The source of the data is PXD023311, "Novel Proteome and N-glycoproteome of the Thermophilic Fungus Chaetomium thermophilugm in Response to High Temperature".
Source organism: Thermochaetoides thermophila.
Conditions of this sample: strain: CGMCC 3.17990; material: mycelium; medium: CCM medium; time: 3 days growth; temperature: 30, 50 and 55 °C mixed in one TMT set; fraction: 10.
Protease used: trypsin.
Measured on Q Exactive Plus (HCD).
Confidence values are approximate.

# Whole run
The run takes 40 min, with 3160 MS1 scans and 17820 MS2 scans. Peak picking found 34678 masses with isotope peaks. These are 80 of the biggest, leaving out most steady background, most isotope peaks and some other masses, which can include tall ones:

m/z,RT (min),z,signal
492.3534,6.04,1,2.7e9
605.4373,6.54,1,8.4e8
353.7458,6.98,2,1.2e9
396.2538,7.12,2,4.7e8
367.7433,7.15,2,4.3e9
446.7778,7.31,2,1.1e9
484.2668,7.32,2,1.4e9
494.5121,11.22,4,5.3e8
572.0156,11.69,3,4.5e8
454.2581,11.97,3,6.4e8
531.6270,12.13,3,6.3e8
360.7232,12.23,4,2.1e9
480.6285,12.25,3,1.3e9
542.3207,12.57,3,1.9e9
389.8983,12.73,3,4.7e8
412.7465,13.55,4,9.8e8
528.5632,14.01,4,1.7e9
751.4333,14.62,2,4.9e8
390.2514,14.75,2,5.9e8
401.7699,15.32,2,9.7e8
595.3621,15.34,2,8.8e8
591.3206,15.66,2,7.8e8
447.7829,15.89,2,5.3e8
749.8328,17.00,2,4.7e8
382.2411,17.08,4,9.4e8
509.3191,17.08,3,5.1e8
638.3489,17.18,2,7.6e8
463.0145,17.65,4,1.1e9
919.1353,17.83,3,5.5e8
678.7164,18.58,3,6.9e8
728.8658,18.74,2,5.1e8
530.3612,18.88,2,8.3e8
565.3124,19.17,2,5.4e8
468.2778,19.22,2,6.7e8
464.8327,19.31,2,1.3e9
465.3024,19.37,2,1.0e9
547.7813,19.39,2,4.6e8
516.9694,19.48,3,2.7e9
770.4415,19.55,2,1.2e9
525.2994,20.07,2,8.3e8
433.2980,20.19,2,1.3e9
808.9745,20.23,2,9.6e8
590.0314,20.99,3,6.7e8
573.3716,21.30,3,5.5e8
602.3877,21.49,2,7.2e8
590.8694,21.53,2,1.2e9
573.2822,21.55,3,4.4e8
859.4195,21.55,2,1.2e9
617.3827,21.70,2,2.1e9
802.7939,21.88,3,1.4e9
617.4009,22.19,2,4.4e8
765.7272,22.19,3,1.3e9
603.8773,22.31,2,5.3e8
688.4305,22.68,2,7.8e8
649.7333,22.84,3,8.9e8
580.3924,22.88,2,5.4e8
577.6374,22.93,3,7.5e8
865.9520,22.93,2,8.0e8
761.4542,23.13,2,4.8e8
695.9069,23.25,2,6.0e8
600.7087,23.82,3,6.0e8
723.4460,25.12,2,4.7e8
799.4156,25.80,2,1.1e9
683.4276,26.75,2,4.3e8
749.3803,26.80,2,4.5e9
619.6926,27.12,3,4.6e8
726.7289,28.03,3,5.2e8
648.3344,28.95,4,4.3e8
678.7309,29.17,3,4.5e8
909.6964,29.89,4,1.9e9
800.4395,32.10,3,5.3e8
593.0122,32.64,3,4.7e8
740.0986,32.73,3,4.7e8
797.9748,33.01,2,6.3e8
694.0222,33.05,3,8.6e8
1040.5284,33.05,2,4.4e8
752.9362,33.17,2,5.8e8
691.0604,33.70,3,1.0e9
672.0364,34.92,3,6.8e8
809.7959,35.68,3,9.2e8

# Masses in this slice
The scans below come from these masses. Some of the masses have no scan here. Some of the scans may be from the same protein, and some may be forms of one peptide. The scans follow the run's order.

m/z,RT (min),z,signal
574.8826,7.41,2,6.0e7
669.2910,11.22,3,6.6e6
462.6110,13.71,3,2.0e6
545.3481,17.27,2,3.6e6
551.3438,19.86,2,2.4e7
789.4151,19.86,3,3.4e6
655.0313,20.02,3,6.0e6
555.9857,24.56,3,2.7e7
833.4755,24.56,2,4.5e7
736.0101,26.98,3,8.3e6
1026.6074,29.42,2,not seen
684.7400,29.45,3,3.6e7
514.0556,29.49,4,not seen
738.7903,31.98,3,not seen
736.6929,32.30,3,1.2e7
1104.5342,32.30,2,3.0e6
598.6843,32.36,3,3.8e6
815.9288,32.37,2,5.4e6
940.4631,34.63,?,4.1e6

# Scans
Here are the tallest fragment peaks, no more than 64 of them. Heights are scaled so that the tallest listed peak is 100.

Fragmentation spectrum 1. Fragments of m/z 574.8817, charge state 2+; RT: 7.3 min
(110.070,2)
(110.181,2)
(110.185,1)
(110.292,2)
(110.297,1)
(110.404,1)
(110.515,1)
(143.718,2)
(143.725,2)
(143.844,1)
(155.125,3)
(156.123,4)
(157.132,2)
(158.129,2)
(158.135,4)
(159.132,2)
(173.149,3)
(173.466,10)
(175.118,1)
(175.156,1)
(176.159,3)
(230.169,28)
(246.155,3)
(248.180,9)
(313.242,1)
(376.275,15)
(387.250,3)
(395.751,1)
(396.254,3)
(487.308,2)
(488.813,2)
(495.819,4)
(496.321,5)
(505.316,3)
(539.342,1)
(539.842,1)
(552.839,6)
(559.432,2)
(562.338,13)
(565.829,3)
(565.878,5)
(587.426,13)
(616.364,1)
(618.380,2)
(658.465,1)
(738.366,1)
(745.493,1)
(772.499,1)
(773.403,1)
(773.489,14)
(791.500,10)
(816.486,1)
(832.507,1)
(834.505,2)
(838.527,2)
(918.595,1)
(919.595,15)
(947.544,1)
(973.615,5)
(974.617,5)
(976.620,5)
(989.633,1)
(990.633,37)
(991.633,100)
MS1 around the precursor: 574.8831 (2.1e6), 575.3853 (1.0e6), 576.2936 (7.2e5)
Ions assigned: none made
Proposed sequence: no reliable match

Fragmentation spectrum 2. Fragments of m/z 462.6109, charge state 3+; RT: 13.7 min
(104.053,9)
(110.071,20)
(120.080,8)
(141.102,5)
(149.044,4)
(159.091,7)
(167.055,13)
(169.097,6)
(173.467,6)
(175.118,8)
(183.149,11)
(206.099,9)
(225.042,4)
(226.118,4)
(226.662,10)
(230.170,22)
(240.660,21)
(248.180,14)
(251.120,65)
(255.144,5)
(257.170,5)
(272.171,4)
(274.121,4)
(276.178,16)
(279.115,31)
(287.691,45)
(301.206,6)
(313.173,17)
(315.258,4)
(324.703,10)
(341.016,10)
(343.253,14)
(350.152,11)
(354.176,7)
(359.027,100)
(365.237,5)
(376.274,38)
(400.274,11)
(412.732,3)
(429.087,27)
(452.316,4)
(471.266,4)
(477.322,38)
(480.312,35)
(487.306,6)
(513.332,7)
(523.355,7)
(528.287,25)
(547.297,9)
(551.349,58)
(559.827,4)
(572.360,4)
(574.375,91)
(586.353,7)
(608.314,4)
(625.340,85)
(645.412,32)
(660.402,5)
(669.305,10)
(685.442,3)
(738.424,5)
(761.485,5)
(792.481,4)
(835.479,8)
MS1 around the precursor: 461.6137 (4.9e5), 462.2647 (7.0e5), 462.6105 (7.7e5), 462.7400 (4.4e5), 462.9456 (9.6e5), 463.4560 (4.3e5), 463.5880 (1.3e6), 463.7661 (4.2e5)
Ions assigned: 175.118 (y1), 272.171 (y2), 471.266 (y4), 528.287 (y5), 625.340 (y6), 313.173 (y6²⁺), 738.424 (y7), 835.479 (y8), 343.253 (b1), 480.312 (b2), 240.660 (b2²⁺), 551.349 (b3), 276.178 (b3²⁺), 324.703 (b4²⁺), 761.485 (b5), 255.144 (y2-NH3), 608.314 (y6-NH3), 315.258 (a1), 452.316 (a2), 523.355 (a3), 226.118 (int. PGA), 354.176 (int. PGAQ), 110.071 (imm. H), 230.170 (cleaved tag)
Proposed sequence: (+229.16)-LHAPLPGAQPR
Est. probability: 99%
Source protein: Cytochrome P450 monooxygenase-like protein (CTHT_0042440, G0SAI8, Chaetomium thermophilum)

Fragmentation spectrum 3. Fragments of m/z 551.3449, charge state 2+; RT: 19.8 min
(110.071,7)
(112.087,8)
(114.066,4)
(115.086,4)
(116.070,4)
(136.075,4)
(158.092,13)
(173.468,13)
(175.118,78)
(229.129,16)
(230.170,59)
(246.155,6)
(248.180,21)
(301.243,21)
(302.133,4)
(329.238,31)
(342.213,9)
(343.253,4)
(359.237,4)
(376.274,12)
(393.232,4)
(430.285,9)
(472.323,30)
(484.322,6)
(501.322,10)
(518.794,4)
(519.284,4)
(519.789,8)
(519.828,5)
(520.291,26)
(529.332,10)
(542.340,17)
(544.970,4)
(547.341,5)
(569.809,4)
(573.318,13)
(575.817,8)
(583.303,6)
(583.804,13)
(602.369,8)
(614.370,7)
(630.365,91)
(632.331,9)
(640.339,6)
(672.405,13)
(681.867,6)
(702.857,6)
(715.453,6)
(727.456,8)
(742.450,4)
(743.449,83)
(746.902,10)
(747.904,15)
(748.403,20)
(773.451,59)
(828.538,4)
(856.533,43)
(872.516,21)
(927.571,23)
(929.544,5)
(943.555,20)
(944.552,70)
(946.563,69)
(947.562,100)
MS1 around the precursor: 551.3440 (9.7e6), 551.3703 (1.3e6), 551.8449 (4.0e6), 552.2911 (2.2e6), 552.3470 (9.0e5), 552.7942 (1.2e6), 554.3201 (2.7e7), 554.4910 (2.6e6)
Ions assigned: 175.118 (y1), 246.155 (y2), 359.237 (y3), 472.323 (y4), 672.405 (y6), 773.451 (y7), 329.238 (b1), 430.285 (b2), 501.322 (b3), 630.365 (b4), 743.449 (b5), 856.533 (b6), 927.571 (b7), 158.092 (y1-NH3), 229.129 (y2-NH3), 342.213 (y3-NH3), 301.243 (a1), 602.369 (a4), 715.453 (a5), 828.538 (a6), 542.340 (prec-H2O²⁺), 302.133 (int. TAE), 112.087 (imm. R-NH3), 230.170 (cleaved tag)
Proposed sequence: (+229.16)-VTAEILAR
Est. probability: 99%
Source protein: Threo-3-hydroxyaspartate ammonia-lyase-like protein (CTHT_0051690, G0SDG4, Chaetomium thermophilum)

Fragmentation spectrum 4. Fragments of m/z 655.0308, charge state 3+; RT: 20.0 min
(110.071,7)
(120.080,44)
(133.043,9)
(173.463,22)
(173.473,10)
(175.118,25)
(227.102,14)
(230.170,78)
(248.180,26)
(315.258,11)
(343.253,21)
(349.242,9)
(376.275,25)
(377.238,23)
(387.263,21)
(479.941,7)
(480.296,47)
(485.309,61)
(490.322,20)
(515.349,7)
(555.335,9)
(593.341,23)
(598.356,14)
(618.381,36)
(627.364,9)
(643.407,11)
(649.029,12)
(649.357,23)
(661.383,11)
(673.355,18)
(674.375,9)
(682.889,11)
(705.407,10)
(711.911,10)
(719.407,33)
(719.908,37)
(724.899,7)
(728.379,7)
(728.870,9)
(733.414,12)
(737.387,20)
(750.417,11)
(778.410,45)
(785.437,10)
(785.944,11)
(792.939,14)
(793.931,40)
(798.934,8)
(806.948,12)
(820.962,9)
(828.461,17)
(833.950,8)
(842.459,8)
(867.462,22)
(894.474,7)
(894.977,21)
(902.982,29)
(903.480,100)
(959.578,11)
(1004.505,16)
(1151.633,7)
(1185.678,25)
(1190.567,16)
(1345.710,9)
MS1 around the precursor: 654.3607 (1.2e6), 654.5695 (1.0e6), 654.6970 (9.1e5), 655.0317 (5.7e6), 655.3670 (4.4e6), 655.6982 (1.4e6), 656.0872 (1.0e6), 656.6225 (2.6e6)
Ions assigned: 175.118 (y1), 387.263 (y4²⁺), 959.578 (y6), 480.296 (y6²⁺), 1185.678 (y8), 593.341 (y8²⁺), 1345.710 (y9), 673.355 (y9²⁺), 737.387 (y10²⁺), 793.931 (y11²⁺), 377.238 (b1), 490.322 (b2), 618.381 (b3), 778.410 (b4), 1004.505 (b6), 1190.567 (b8), 515.349 (y2-NH3), 643.407 (y3-NH3), 728.379 (y10-H2O²⁺), 728.870 (y10-NH3²⁺), 349.242 (a1), 750.417 (a4), 649.029 (prec-H2O³⁺), 649.357 (prec-NH3³⁺), 227.102 (int. PE), 120.080 (imm. F), 133.043 (imm. C(cam)), 230.170 (cleaved tag)
Proposed sequence: (+229.16)-FLQC(+57.02)PEGELQK(+229.16)R
Est. probability: 99%
Source protein: RuvB-like helicase (CTHT_0006170, G0RYC2, Chaetomium thermophilum)

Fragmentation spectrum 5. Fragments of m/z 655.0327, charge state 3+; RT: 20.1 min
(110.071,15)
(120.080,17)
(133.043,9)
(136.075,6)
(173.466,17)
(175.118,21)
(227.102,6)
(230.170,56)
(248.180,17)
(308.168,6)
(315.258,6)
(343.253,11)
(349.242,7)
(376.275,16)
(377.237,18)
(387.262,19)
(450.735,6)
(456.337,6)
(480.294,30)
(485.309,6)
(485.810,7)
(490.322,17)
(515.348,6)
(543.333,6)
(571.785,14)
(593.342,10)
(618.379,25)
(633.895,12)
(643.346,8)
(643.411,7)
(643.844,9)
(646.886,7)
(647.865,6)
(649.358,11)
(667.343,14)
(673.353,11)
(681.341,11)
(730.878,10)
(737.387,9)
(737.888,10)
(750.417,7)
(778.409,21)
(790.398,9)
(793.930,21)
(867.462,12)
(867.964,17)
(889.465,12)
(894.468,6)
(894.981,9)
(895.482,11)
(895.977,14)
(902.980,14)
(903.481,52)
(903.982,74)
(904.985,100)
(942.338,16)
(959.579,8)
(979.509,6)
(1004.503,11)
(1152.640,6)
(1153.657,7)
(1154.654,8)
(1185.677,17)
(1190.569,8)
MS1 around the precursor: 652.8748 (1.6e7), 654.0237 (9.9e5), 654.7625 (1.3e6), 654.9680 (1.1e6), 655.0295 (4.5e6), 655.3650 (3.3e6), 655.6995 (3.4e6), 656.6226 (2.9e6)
The same precursor as scan 4 and at about the same time. The peaks in common include scan 4's y4²⁺, y6, y6²⁺, y8, y8²⁺, y9²⁺, y10²⁺ and y11²⁺.
Ions assigned: 175.118 (y1), 387.262 (y4²⁺), 959.579 (y6), 480.294 (y6²⁺), 1185.677 (y8), 593.342 (y8²⁺), 673.353 (y9²⁺), 737.387 (y10²⁺), 793.930 (y11²⁺), 377.237 (b1), 490.322 (b2), 618.379 (b3), 778.409 (b4), 1004.503 (b6), 1190.569 (b8), 894.981 (b11²⁺), 515.348 (y2-NH3), 643.411 (y3-NH3), 349.242 (a1), 750.417 (a4), 649.358 (prec-NH3³⁺), 120.080 (imm. F), 133.043 (imm. C(cam)), 230.170 (cleaved tag), 737.888 (y10²⁺+i), 895.482 (b11²⁺+i), 895.977 (b11²⁺+2i)
Proposed sequence: (+229.16)-FLQC(+57.02)PEGELQK(+229.16)R
Est. probability: 99%
Source protein: RuvB-like helicase (CTHT_0006170, G0RYC2, Chaetomium thermophilum)

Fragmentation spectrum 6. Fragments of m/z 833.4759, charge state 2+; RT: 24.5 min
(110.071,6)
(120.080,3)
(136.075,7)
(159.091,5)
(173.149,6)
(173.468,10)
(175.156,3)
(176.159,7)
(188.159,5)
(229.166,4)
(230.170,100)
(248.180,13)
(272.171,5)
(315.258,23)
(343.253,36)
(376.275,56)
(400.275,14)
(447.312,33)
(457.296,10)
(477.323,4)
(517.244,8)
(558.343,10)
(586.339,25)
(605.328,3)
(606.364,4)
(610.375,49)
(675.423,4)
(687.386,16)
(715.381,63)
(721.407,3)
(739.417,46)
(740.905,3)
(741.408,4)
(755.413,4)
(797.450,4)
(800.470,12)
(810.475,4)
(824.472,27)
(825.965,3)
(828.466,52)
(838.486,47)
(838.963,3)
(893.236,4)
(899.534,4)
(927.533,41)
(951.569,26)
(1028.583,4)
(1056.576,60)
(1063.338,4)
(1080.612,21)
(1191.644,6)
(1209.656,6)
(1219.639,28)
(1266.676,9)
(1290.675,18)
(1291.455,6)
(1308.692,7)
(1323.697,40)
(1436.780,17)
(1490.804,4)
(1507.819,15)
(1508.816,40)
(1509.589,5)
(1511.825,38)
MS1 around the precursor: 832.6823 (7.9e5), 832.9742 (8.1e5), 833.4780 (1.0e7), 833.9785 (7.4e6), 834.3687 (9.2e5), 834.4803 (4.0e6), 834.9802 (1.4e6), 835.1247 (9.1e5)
Ions assigned: 376.275 (y1), 447.312 (y2), 610.375 (y3), 739.417 (y4), 838.486 (y5), 951.569 (y6), 1080.612 (y7), 1209.656 (y8), 605.328 (y8²⁺), 1266.676 (y9), 1323.697 (y10), 343.253 (b1), 400.275 (b2), 457.296 (b3), 586.339 (b4), 715.381 (b5), 828.466 (b6), 927.533 (b7), 1056.576 (b8), 1219.639 (b9), 1290.675 (b10), 721.407 (y4-H2O), 1191.644 (y8-H2O), 315.258 (a1), 558.343 (a4), 687.386 (a5), 800.470 (a6), 899.534 (a7), 1028.583 (a8), 824.472 (prec-H2O²⁺), 136.075 (imm. Y), 230.170 (cleaved tag)
Proposed sequence: (+229.16)-LGGEEIVEYAK(+229.16)
Est. probability: 99%
Source protein: Dolichol-phosphate mannosyltransferase subunit 1 (CTHT_0030470, G0S3S5, Chaetomium thermophilum)

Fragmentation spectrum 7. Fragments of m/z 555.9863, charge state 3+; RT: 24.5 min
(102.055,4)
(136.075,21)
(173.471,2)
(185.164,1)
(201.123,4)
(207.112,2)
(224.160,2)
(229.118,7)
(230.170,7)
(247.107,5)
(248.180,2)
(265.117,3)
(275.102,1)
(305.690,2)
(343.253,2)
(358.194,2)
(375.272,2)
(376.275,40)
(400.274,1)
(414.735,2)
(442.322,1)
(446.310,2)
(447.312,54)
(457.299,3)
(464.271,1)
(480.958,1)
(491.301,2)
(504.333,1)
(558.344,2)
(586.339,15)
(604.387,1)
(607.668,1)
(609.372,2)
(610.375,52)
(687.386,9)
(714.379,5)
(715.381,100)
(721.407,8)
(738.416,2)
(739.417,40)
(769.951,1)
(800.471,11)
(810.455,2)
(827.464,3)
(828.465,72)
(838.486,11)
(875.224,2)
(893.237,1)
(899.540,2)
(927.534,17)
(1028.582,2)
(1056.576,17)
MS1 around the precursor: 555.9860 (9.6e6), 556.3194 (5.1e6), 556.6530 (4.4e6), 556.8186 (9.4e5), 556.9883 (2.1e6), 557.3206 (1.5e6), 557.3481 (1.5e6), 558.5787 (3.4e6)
Same neutral mass as scan 6, at another charge and at about the same time. Recurring here: that scan's b6, b7, b8, y1, y2, y3, y4 and y5.
Ions assigned: 376.275 (y1), 447.312 (y2), 224.160 (y2²⁺), 610.375 (y3), 305.690 (y3²⁺), 739.417 (y4), 838.486 (y5), 343.253 (b1), 400.274 (b2), 457.299 (b3), 586.339 (b4), 715.381 (b5), 828.465 (b6), 927.534 (b7), 1056.576 (b8), 721.407 (y4-H2O), 810.455 (b6-H2O), 558.344 (a4), 687.386 (a5), 800.471 (a6), 899.540 (a7), 1028.582 (a8), 201.123 (int. VE-CO), 229.118 (int. VE), 102.055 (imm. E), 136.075 (imm. Y), 230.170 (cleaved tag)
Proposed sequence: (+229.16)-LGGEEIVEYAK(+229.16)
Est. probability: 99%
Source protein: Dolichol-phosphate mannosyltransferase subunit 1 (CTHT_0030470, G0S3S5, Chaetomium thermophilum)

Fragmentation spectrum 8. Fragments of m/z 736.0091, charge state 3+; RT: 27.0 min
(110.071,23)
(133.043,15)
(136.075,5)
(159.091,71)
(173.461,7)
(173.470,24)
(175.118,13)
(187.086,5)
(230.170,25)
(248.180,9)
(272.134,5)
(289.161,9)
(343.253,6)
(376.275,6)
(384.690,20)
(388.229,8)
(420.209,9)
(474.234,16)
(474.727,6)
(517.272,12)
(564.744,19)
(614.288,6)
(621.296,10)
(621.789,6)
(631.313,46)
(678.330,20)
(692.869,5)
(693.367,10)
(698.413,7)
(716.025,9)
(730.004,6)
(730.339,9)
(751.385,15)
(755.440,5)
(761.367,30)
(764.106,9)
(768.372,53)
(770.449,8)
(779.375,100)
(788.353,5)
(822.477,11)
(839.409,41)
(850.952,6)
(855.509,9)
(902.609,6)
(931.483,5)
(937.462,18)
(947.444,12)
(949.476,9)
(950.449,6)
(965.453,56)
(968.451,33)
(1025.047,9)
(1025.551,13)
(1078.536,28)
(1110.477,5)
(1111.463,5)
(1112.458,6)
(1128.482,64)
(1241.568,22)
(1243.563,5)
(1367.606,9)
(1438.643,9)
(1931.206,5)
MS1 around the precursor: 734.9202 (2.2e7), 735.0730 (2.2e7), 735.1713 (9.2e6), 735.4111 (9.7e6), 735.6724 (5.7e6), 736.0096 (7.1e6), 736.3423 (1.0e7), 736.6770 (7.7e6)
Ions assigned: 175.118 (y1), 289.161 (y2), 388.229 (y3), 517.272 (y4), 631.313 (y5), 768.372 (y6), 384.690 (y6²⁺), 839.409 (y7), 420.209 (y7²⁺), 968.451 (y8), 1128.482 (y9), 564.744 (y9²⁺), 1241.568 (y10), 474.234 (b2), 678.330 (b4), 779.375 (b5), 965.453 (b6), 1078.536 (b7), 1367.606 (b9), 1438.643 (b10), 788.353 (b11²⁺), 272.134 (y2-NH3), 614.288 (y5-NH3), 950.449 (y8-H2O), 1110.477 (y9-H2O), 1111.463 (y9-NH3), 761.367 (b5-H2O), 947.444 (b6-H2O), 937.462 (a6), 730.004 (prec-H2O³⁺), 730.339 (prec-NH3³⁺), 110.071 (imm. H), 133.043 (imm. C(cam)), 159.091 (imm. W), 230.170 (cleaved tag), 1112.458 (y9-NH3+i)
Proposed sequence: (+229.16)-DEFGTWLC(+57.02)EAHNEVNR
Est. probability: 99%
Source protein: Sulfhydryl oxidase (CTHT_0048490, G0SB10, Chaetomium thermophilum)

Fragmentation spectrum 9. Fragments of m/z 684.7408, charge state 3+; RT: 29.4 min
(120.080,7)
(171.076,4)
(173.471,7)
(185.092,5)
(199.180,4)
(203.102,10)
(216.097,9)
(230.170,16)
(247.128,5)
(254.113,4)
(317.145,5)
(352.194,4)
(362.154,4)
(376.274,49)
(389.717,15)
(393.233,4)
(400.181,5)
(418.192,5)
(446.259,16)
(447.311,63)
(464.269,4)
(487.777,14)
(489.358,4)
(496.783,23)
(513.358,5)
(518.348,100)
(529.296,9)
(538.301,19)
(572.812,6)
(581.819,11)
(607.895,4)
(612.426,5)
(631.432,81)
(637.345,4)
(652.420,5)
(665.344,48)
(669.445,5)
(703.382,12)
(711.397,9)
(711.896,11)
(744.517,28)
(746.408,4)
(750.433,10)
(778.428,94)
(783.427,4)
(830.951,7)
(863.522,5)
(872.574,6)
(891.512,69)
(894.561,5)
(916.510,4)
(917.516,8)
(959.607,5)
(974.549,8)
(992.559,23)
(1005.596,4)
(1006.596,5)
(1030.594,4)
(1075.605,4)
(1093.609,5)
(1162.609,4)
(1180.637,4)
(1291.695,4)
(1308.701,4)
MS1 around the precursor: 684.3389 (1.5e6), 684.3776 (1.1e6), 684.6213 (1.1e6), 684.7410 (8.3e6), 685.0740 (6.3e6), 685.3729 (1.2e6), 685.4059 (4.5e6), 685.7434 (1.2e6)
Ions assigned: 376.274 (y1), 447.311 (y2), 518.348 (y3), 631.432 (y4), 744.517 (y5), 872.574 (y6), 959.607 (y7), 393.233 (b1), 464.269 (b2), 665.344 (b4), 778.428 (b5), 891.512 (b6), 992.559 (b7), 1093.609 (b8), 1180.637 (b9), 1308.701 (b10), 446.259 (b2-H2O), 974.549 (b7-H2O), 1075.605 (b8-H2O), 637.345 (a4), 750.433 (a5), 863.522 (a6), 185.092 (int. TT-H2O), 203.102 (int. TT), 216.097 (int. SQ), 317.145 (int. TSQ), 418.192 (int. TTSQ), 230.170 (cleaved tag)
Proposed sequence: (+229.16)-YASNLITTSQLIAAK(+229.16)
Est. probability: 99%
Source protein: RuvB-like helicase (CTHT_0006170, G0RYC2, Chaetomium thermophilum)

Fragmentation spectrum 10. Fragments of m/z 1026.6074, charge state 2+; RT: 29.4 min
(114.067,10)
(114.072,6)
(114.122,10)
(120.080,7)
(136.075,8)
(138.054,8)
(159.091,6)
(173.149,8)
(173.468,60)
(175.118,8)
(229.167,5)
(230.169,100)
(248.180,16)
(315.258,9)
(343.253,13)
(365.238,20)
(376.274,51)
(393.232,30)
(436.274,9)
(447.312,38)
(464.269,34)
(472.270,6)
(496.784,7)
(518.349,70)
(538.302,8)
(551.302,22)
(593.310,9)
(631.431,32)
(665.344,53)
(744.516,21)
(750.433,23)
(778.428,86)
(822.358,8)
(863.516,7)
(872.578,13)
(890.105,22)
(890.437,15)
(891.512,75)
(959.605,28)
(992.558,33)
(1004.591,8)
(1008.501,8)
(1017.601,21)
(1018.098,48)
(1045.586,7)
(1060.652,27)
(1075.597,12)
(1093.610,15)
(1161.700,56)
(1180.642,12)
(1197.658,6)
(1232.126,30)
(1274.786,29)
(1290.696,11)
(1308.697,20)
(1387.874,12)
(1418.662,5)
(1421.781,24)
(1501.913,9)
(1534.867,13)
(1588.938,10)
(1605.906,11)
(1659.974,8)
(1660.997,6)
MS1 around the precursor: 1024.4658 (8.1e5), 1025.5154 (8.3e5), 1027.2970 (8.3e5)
Same neutral mass as scan 9, in a different charge state and at about the same time. The peaks in common include scan 9's b10, y1, y2, y3, y4, y5, y6 and y7.
Ions assigned: 376.274 (y1), 447.312 (y2), 518.349 (y3), 631.431 (y4), 744.516 (y5), 872.578 (y6), 959.605 (y7), 1060.652 (y8), 1161.700 (y9), 1274.786 (y10), 1387.874 (y11), 1501.913 (y12), 1588.938 (y13), 1659.974 (y14), 393.232 (b1), 464.269 (b2), 551.302 (b3), 665.344 (b4), 778.428 (b5), 891.512 (b6), 992.558 (b7), 1093.610 (b8), 1180.642 (b9), 1308.697 (b10), 1421.781 (b11), 1534.867 (b12), 1605.906 (b13), 1075.597 (b8-H2O), 1290.696 (b10-H2O), 365.238 (a1), 436.274 (a2), 750.433 (a5), 863.516 (a6), 1017.601 (prec-H2O²⁺), 1018.098 (prec-NH3²⁺), 136.075 (imm. Y), 230.169 (cleaved tag)
Proposed sequence: (+229.16)-YASNLITTSQLIAAK(+229.16)
Est. probability: 99%
Source protein: RuvB-like helicase (CTHT_0006170, G0RYC2, Chaetomium thermophilum)

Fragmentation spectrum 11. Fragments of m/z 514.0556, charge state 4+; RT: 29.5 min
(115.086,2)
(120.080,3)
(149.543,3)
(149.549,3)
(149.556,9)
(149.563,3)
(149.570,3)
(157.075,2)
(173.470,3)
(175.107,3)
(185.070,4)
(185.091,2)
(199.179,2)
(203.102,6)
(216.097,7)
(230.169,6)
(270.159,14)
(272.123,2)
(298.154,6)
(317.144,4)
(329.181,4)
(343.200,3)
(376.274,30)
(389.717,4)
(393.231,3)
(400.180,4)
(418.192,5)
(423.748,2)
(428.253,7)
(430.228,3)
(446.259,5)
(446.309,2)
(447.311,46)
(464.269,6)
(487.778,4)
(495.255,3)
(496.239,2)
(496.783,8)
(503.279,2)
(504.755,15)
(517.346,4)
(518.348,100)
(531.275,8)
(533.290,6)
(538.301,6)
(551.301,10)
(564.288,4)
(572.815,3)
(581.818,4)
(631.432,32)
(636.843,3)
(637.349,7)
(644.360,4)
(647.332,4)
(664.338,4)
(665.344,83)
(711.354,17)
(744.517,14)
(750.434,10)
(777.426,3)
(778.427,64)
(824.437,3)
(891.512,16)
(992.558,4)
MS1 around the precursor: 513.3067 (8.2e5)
Ions assigned: 376.274 (y1), 447.311 (y2), 518.348 (y3), 631.432 (y4), 744.517 (y5), 393.231 (b1), 464.269 (b2), 551.301 (b3), 665.344 (b4), 778.427 (b5), 891.512 (b6), 992.558 (b7), 446.259 (b2-H2O), 533.290 (b3-H2O), 647.332 (b4-H2O), 637.349 (a4), 750.434 (a5), 175.107 (int. TT-CO), 185.091 (int. TT-H2O), 203.102 (int. TT), 216.097 (int. SQ), 317.144 (int. TSQ), 329.181 (int. SQL), 418.192 (int. TTSQ), 430.228 (int. TSQL), 230.169 (cleaved tag)
Proposed sequence: (+229.16)-YASNLITTSQLIAAK(+229.16) via the M+1 peak
Est. probability: 95%
Source protein: RuvB-like helicase (CTHT_0006170, G0RYC2, Chaetomium thermophilum)

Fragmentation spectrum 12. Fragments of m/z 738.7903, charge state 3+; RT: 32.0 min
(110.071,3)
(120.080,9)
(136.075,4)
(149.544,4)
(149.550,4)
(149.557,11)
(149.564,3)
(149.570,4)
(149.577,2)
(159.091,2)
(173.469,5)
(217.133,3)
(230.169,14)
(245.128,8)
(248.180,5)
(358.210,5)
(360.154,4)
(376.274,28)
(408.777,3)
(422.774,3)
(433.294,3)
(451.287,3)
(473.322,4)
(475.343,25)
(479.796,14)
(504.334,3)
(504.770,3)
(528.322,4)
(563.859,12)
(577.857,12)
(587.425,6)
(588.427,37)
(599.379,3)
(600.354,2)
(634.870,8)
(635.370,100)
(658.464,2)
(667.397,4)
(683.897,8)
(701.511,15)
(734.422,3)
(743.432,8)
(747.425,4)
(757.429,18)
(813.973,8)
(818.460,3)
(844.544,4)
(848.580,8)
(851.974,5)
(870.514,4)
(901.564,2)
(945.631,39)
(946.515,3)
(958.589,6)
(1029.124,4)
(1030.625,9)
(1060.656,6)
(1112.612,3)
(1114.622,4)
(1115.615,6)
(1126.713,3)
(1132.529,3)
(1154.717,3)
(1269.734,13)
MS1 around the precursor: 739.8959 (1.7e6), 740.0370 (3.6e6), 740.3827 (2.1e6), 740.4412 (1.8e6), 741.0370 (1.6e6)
Ions assigned: 376.274 (y1), 475.343 (y2), 588.427 (y3), 701.511 (y4), 848.580 (y5), 945.631 (y6), 473.322 (y6²⁺), 1060.656 (y7), 587.425 (b1), 658.464 (b2), 844.544 (b3), 422.774 (b3²⁺), 901.564 (b4), 451.287 (b4²⁺), 958.589 (b5), 479.796 (b5²⁺), 528.322 (b6²⁺), 577.857 (b7²⁺), 1269.734 (b8), 635.370 (b8²⁺), 683.897 (b9²⁺), 757.429 (b10²⁺), 813.973 (b11²⁺), 870.514 (b12²⁺), 217.133 (int. PF-CO), 245.128 (int. PF), 358.210 (int. PFI), 360.154 (int. DPF), 120.080 (imm. F), 159.091 (imm. W), 230.169 (cleaved tag)
Proposed sequence: (+229.16)-K(+229.16)AWGGPVDPFILVK(+229.16)
Est. probability: 99%
Source protein: Membrane protein (Ptm1)-like protein (CTHT_0070800, G0SFH1, Chaetomium thermophilum)

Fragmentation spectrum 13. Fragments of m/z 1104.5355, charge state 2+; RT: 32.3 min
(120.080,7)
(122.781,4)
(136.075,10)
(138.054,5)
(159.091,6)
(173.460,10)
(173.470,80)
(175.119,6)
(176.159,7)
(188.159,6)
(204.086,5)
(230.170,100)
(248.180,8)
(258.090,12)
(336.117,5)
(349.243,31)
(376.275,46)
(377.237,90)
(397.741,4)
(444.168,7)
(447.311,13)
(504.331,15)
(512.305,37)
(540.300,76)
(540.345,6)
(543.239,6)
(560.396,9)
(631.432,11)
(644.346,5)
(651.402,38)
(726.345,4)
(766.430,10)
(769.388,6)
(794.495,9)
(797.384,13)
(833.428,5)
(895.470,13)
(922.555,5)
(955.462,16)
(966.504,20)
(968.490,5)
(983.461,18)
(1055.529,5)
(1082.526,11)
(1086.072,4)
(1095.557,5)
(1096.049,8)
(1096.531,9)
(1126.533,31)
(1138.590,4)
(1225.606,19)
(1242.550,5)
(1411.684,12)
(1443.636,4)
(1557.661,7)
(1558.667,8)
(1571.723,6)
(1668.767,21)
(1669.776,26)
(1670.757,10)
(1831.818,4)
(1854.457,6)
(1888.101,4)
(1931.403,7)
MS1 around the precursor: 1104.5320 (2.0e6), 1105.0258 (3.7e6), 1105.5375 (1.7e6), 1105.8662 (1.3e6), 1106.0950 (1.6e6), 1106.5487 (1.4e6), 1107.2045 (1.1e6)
Ions assigned: 376.275 (y1), 504.331 (y2), 651.402 (y3), 766.430 (y4), 895.470 (y5), 966.504 (y6), 1126.533 (y7), 1225.606 (y8), 1411.684 (y9), 1571.723 (y10), 1668.767 (y11), 1831.818 (y12), 377.237 (b1), 540.300 (b2), 797.384 (b4), 983.461 (b5), 1082.526 (b6), 1242.550 (b7), 1557.661 (b10), 349.243 (a1), 512.305 (a2), 769.388 (a4), 955.462 (a5), 258.090 (int. PC(+57.02)), 444.168 (int. PC(+57.02)W), 543.239 (int. PC(+57.02)WV), 120.080 (imm. F), 136.075 (imm. Y), 159.091 (imm. W), 230.170 (cleaved tag), 1558.667 (b10+i), 1669.776 (y11+i)
Proposed sequence: (+229.16)-FYPC(+57.02)WVC(+57.02)AEDFQK(+229.16)
Est. probability: 99%
Source protein: Sulfhydryl oxidase (CTHT_0048490, G0SB10, Chaetomium thermophilum)

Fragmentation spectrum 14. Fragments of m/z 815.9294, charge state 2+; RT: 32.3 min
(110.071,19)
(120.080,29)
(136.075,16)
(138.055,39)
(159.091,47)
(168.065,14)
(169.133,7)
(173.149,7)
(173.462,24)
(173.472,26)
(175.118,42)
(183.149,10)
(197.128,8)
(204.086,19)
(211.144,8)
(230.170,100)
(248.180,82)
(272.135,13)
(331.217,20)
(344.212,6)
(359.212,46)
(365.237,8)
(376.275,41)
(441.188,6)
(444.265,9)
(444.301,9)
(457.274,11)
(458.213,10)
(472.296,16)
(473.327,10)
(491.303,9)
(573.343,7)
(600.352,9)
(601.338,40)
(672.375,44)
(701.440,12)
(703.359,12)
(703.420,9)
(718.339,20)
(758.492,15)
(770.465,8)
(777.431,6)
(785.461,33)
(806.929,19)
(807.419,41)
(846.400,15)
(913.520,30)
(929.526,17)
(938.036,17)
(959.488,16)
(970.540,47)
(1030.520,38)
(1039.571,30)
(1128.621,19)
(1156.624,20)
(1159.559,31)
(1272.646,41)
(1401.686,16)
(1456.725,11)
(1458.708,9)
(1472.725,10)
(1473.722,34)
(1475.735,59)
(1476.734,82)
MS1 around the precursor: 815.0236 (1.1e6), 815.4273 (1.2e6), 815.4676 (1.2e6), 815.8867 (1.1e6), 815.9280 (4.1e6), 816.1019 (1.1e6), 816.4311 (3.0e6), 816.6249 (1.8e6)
Ions assigned: 175.118 (y1), 718.339 (y5), 846.400 (y6), 959.488 (y7), 1030.520 (y8), 1159.559 (y9), 1272.646 (y10), 359.212 (b1), 472.296 (b2), 601.338 (b3), 672.375 (b4), 785.461 (b5), 913.520 (b6), 970.540 (b7), 1156.624 (b8), 272.135 (y2-NH3), 458.213 (y3-NH3), 331.217 (a1), 444.301 (a2), 573.343 (a3), 1128.621 (a8), 806.929 (prec-H2O²⁺), 807.419 (prec-NH3²⁺), 159.091 (imm. W), 230.170 (cleaved tag)
Proposed sequence: (+229.16)-ELEALQGWWNR
Est. probability: 99%
Source protein: Exonuclease domain-containing protein (CTHT_0008960, G0S071, Chaetomium thermophilum)

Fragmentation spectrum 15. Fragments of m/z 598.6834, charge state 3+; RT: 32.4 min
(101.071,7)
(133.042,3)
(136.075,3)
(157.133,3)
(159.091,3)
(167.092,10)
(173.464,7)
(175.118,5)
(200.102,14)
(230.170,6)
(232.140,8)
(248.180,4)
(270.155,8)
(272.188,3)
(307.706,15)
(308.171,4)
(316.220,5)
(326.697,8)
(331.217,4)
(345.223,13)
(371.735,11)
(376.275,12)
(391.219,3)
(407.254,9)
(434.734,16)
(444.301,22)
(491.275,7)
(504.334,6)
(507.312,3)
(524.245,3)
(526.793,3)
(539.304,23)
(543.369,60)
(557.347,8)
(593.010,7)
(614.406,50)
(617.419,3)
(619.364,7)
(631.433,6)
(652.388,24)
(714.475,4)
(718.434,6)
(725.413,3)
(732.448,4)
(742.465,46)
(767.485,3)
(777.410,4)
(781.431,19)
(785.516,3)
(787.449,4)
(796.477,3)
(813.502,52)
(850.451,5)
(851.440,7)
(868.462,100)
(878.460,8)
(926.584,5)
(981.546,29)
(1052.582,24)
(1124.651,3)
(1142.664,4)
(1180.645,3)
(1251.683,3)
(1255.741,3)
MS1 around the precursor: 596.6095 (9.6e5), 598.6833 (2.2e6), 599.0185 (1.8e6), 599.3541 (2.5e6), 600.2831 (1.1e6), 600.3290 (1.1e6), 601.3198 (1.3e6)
Ions assigned: 175.118 (y1), 232.140 (y2), 345.223 (y3), 539.304 (y4), 270.155 (y4²⁺), 652.388 (y5), 326.697 (y5²⁺), 781.431 (y6), 391.219 (y6²⁺), 868.462 (y7), 434.734 (y7²⁺), 981.546 (y8), 491.275 (y8²⁺), 1052.582 (y9), 526.793 (y9²⁺), 1180.645 (y10), 1251.683 (y11), 331.217 (b1), 444.301 (b2), 543.369 (b3), 614.406 (b4), 742.465 (b5), 813.502 (b6), 926.584 (b7), 1142.664 (b9), 1255.741 (b10), 725.413 (b11²⁺), 850.451 (y7-H2O), 851.440 (y7-NH3), 796.477 (b6-NH3), 1124.651 (b9-H2O), 714.475 (a5), 593.010 (prec-NH3³⁺), 200.102 (int. AQ), 308.171 (int. LH(+57.02)), 524.245 (int. SELH(+57.02)), 101.071 (imm. Q), 230.170 (cleaved tag)
Proposed sequence: (+229.16)-TLVAQAISELH(+57.02)LGR
Est. probability: 90%
Source protein: Coatomer subunit epsilon (CTHT_0052450, G0SDN9, Chaetomium thermophilum)

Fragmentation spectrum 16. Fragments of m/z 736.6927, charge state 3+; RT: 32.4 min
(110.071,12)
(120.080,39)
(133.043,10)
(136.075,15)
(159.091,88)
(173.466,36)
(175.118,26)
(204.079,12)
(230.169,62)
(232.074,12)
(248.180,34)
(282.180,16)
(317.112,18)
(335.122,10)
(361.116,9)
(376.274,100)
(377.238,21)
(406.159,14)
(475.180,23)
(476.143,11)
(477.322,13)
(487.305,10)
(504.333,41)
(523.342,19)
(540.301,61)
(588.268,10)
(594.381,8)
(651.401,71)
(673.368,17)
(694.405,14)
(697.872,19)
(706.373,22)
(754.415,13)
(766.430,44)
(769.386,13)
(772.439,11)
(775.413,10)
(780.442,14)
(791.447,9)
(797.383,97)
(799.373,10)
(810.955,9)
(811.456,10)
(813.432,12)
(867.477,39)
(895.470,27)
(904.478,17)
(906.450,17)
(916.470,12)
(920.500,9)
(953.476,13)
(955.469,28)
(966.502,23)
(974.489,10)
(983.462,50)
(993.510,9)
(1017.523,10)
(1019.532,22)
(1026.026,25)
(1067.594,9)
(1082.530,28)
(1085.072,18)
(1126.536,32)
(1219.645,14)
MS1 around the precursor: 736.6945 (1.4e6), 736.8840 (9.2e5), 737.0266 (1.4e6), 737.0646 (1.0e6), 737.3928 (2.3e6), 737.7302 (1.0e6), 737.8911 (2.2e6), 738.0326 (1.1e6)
The same neutral mass as scan 13, in a different charge state and at about the same time. The peaks in common include scan 13's b6, y1, y2, y3, y4, y5, y6 and y7.
Ions assigned: 376.274 (y1), 504.333 (y2), 651.401 (y3), 766.430 (y4), 895.470 (y5), 966.502 (y6), 1126.536 (y7), 377.238 (b1), 540.301 (b2), 797.383 (b4), 983.462 (b5), 1082.530 (b6), 487.305 (y2-NH3), 769.386 (a4), 955.469 (a5), 204.079 (int. C(+57.02)A-CO), 232.074 (int. C(+57.02)A), 361.116 (int. C(+57.02)AE), 476.143 (int. C(+57.02)AED), 120.080 (imm. F), 133.043 (imm. C(cam)), 136.075 (imm. Y), 159.091 (imm. W), 230.169 (cleaved tag)
Proposed sequence: (+229.16)-FYPC(+57.02)WVC(+57.02)AEDFQK(+229.16)
Est. probability: 99%
Source protein: Sulfhydryl oxidase (CTHT_0048490, G0SB10, Chaetomium thermophilum)

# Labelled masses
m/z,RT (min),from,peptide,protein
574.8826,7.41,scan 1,no label,-
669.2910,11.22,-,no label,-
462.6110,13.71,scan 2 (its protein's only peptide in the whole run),(+229.16)-LHAPLPGAQPR,Cytochrome P450 monooxygenase-like protein (G0SAI8) (rests on one peptide)
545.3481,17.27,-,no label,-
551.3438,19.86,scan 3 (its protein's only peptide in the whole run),(+229.16)-VTAEILAR,Threo-3-hydroxyaspartate ammonia-lyase-like protein (G0SDG4) (rests on one peptide)
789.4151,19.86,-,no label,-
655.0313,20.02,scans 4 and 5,(+229.16)-FLQC(+57.02)PEGELQK(+229.16)R,RuvB-like helicase (G0RYC2)
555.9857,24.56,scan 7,(+229.16)-LGGEEIVEYAK(+229.16),Dolichol-phosphate mannosyltransferase subunit 1 (G0S3S5)
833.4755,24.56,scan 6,(+229.16)-LGGEEIVEYAK(+229.16),Dolichol-phosphate mannosyltransferase subunit 1 (G0S3S5)
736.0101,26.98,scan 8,(+229.16)-DEFGTWLC(+57.02)EAHNEVNR,Sulfhydryl oxidase (G0SB10)
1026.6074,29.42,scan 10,(+229.16)-YASNLITTSQLIAAK(+229.16),RuvB-like helicase (G0RYC2)
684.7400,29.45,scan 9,(+229.16)-YASNLITTSQLIAAK(+229.16),RuvB-like helicase (G0RYC2)
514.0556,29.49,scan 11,(+229.16)-YASNLITTSQLIAAK(+229.16) via the M+1 peak,RuvB-like helicase (G0RYC2)
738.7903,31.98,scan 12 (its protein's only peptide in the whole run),(+229.16)-K(+229.16)AWGGPVDPFILVK(+229.16),Membrane protein (Ptm1)-like protein (G0SFH1) (rests on one peptide)
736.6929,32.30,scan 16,(+229.16)-FYPC(+57.02)WVC(+57.02)AEDFQK(+229.16),Sulfhydryl oxidase (G0SB10)
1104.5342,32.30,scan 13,(+229.16)-FYPC(+57.02)WVC(+57.02)AEDFQK(+229.16),Sulfhydryl oxidase (G0SB10)
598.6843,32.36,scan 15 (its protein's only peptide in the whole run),(+229.16)-TLVAQAISELH(+57.02)LGR,Coatomer subunit epsilon (G0SDN9) (rests on one peptide)
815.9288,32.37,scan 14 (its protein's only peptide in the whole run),(+229.16)-ELEALQGWWNR,Exonuclease domain-containing protein (G0S071) (rests on one peptide)
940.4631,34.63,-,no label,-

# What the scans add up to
- Scans 4, 5, 9, 10 and 11: 2 peptides of RuvB-like helicase (CTHT_0006170, G0RYC2, Chaetomium thermophilum). These scans cover residues 223-234 and 400-414 of its 488 residues.
- Scans 8, 13 and 16: 2 peptides of Sulfhydryl oxidase (CTHT_0048490, G0SB10, Chaetomium thermophilum). These scans cover residues 117-129 and 142-157 of its 768 residues.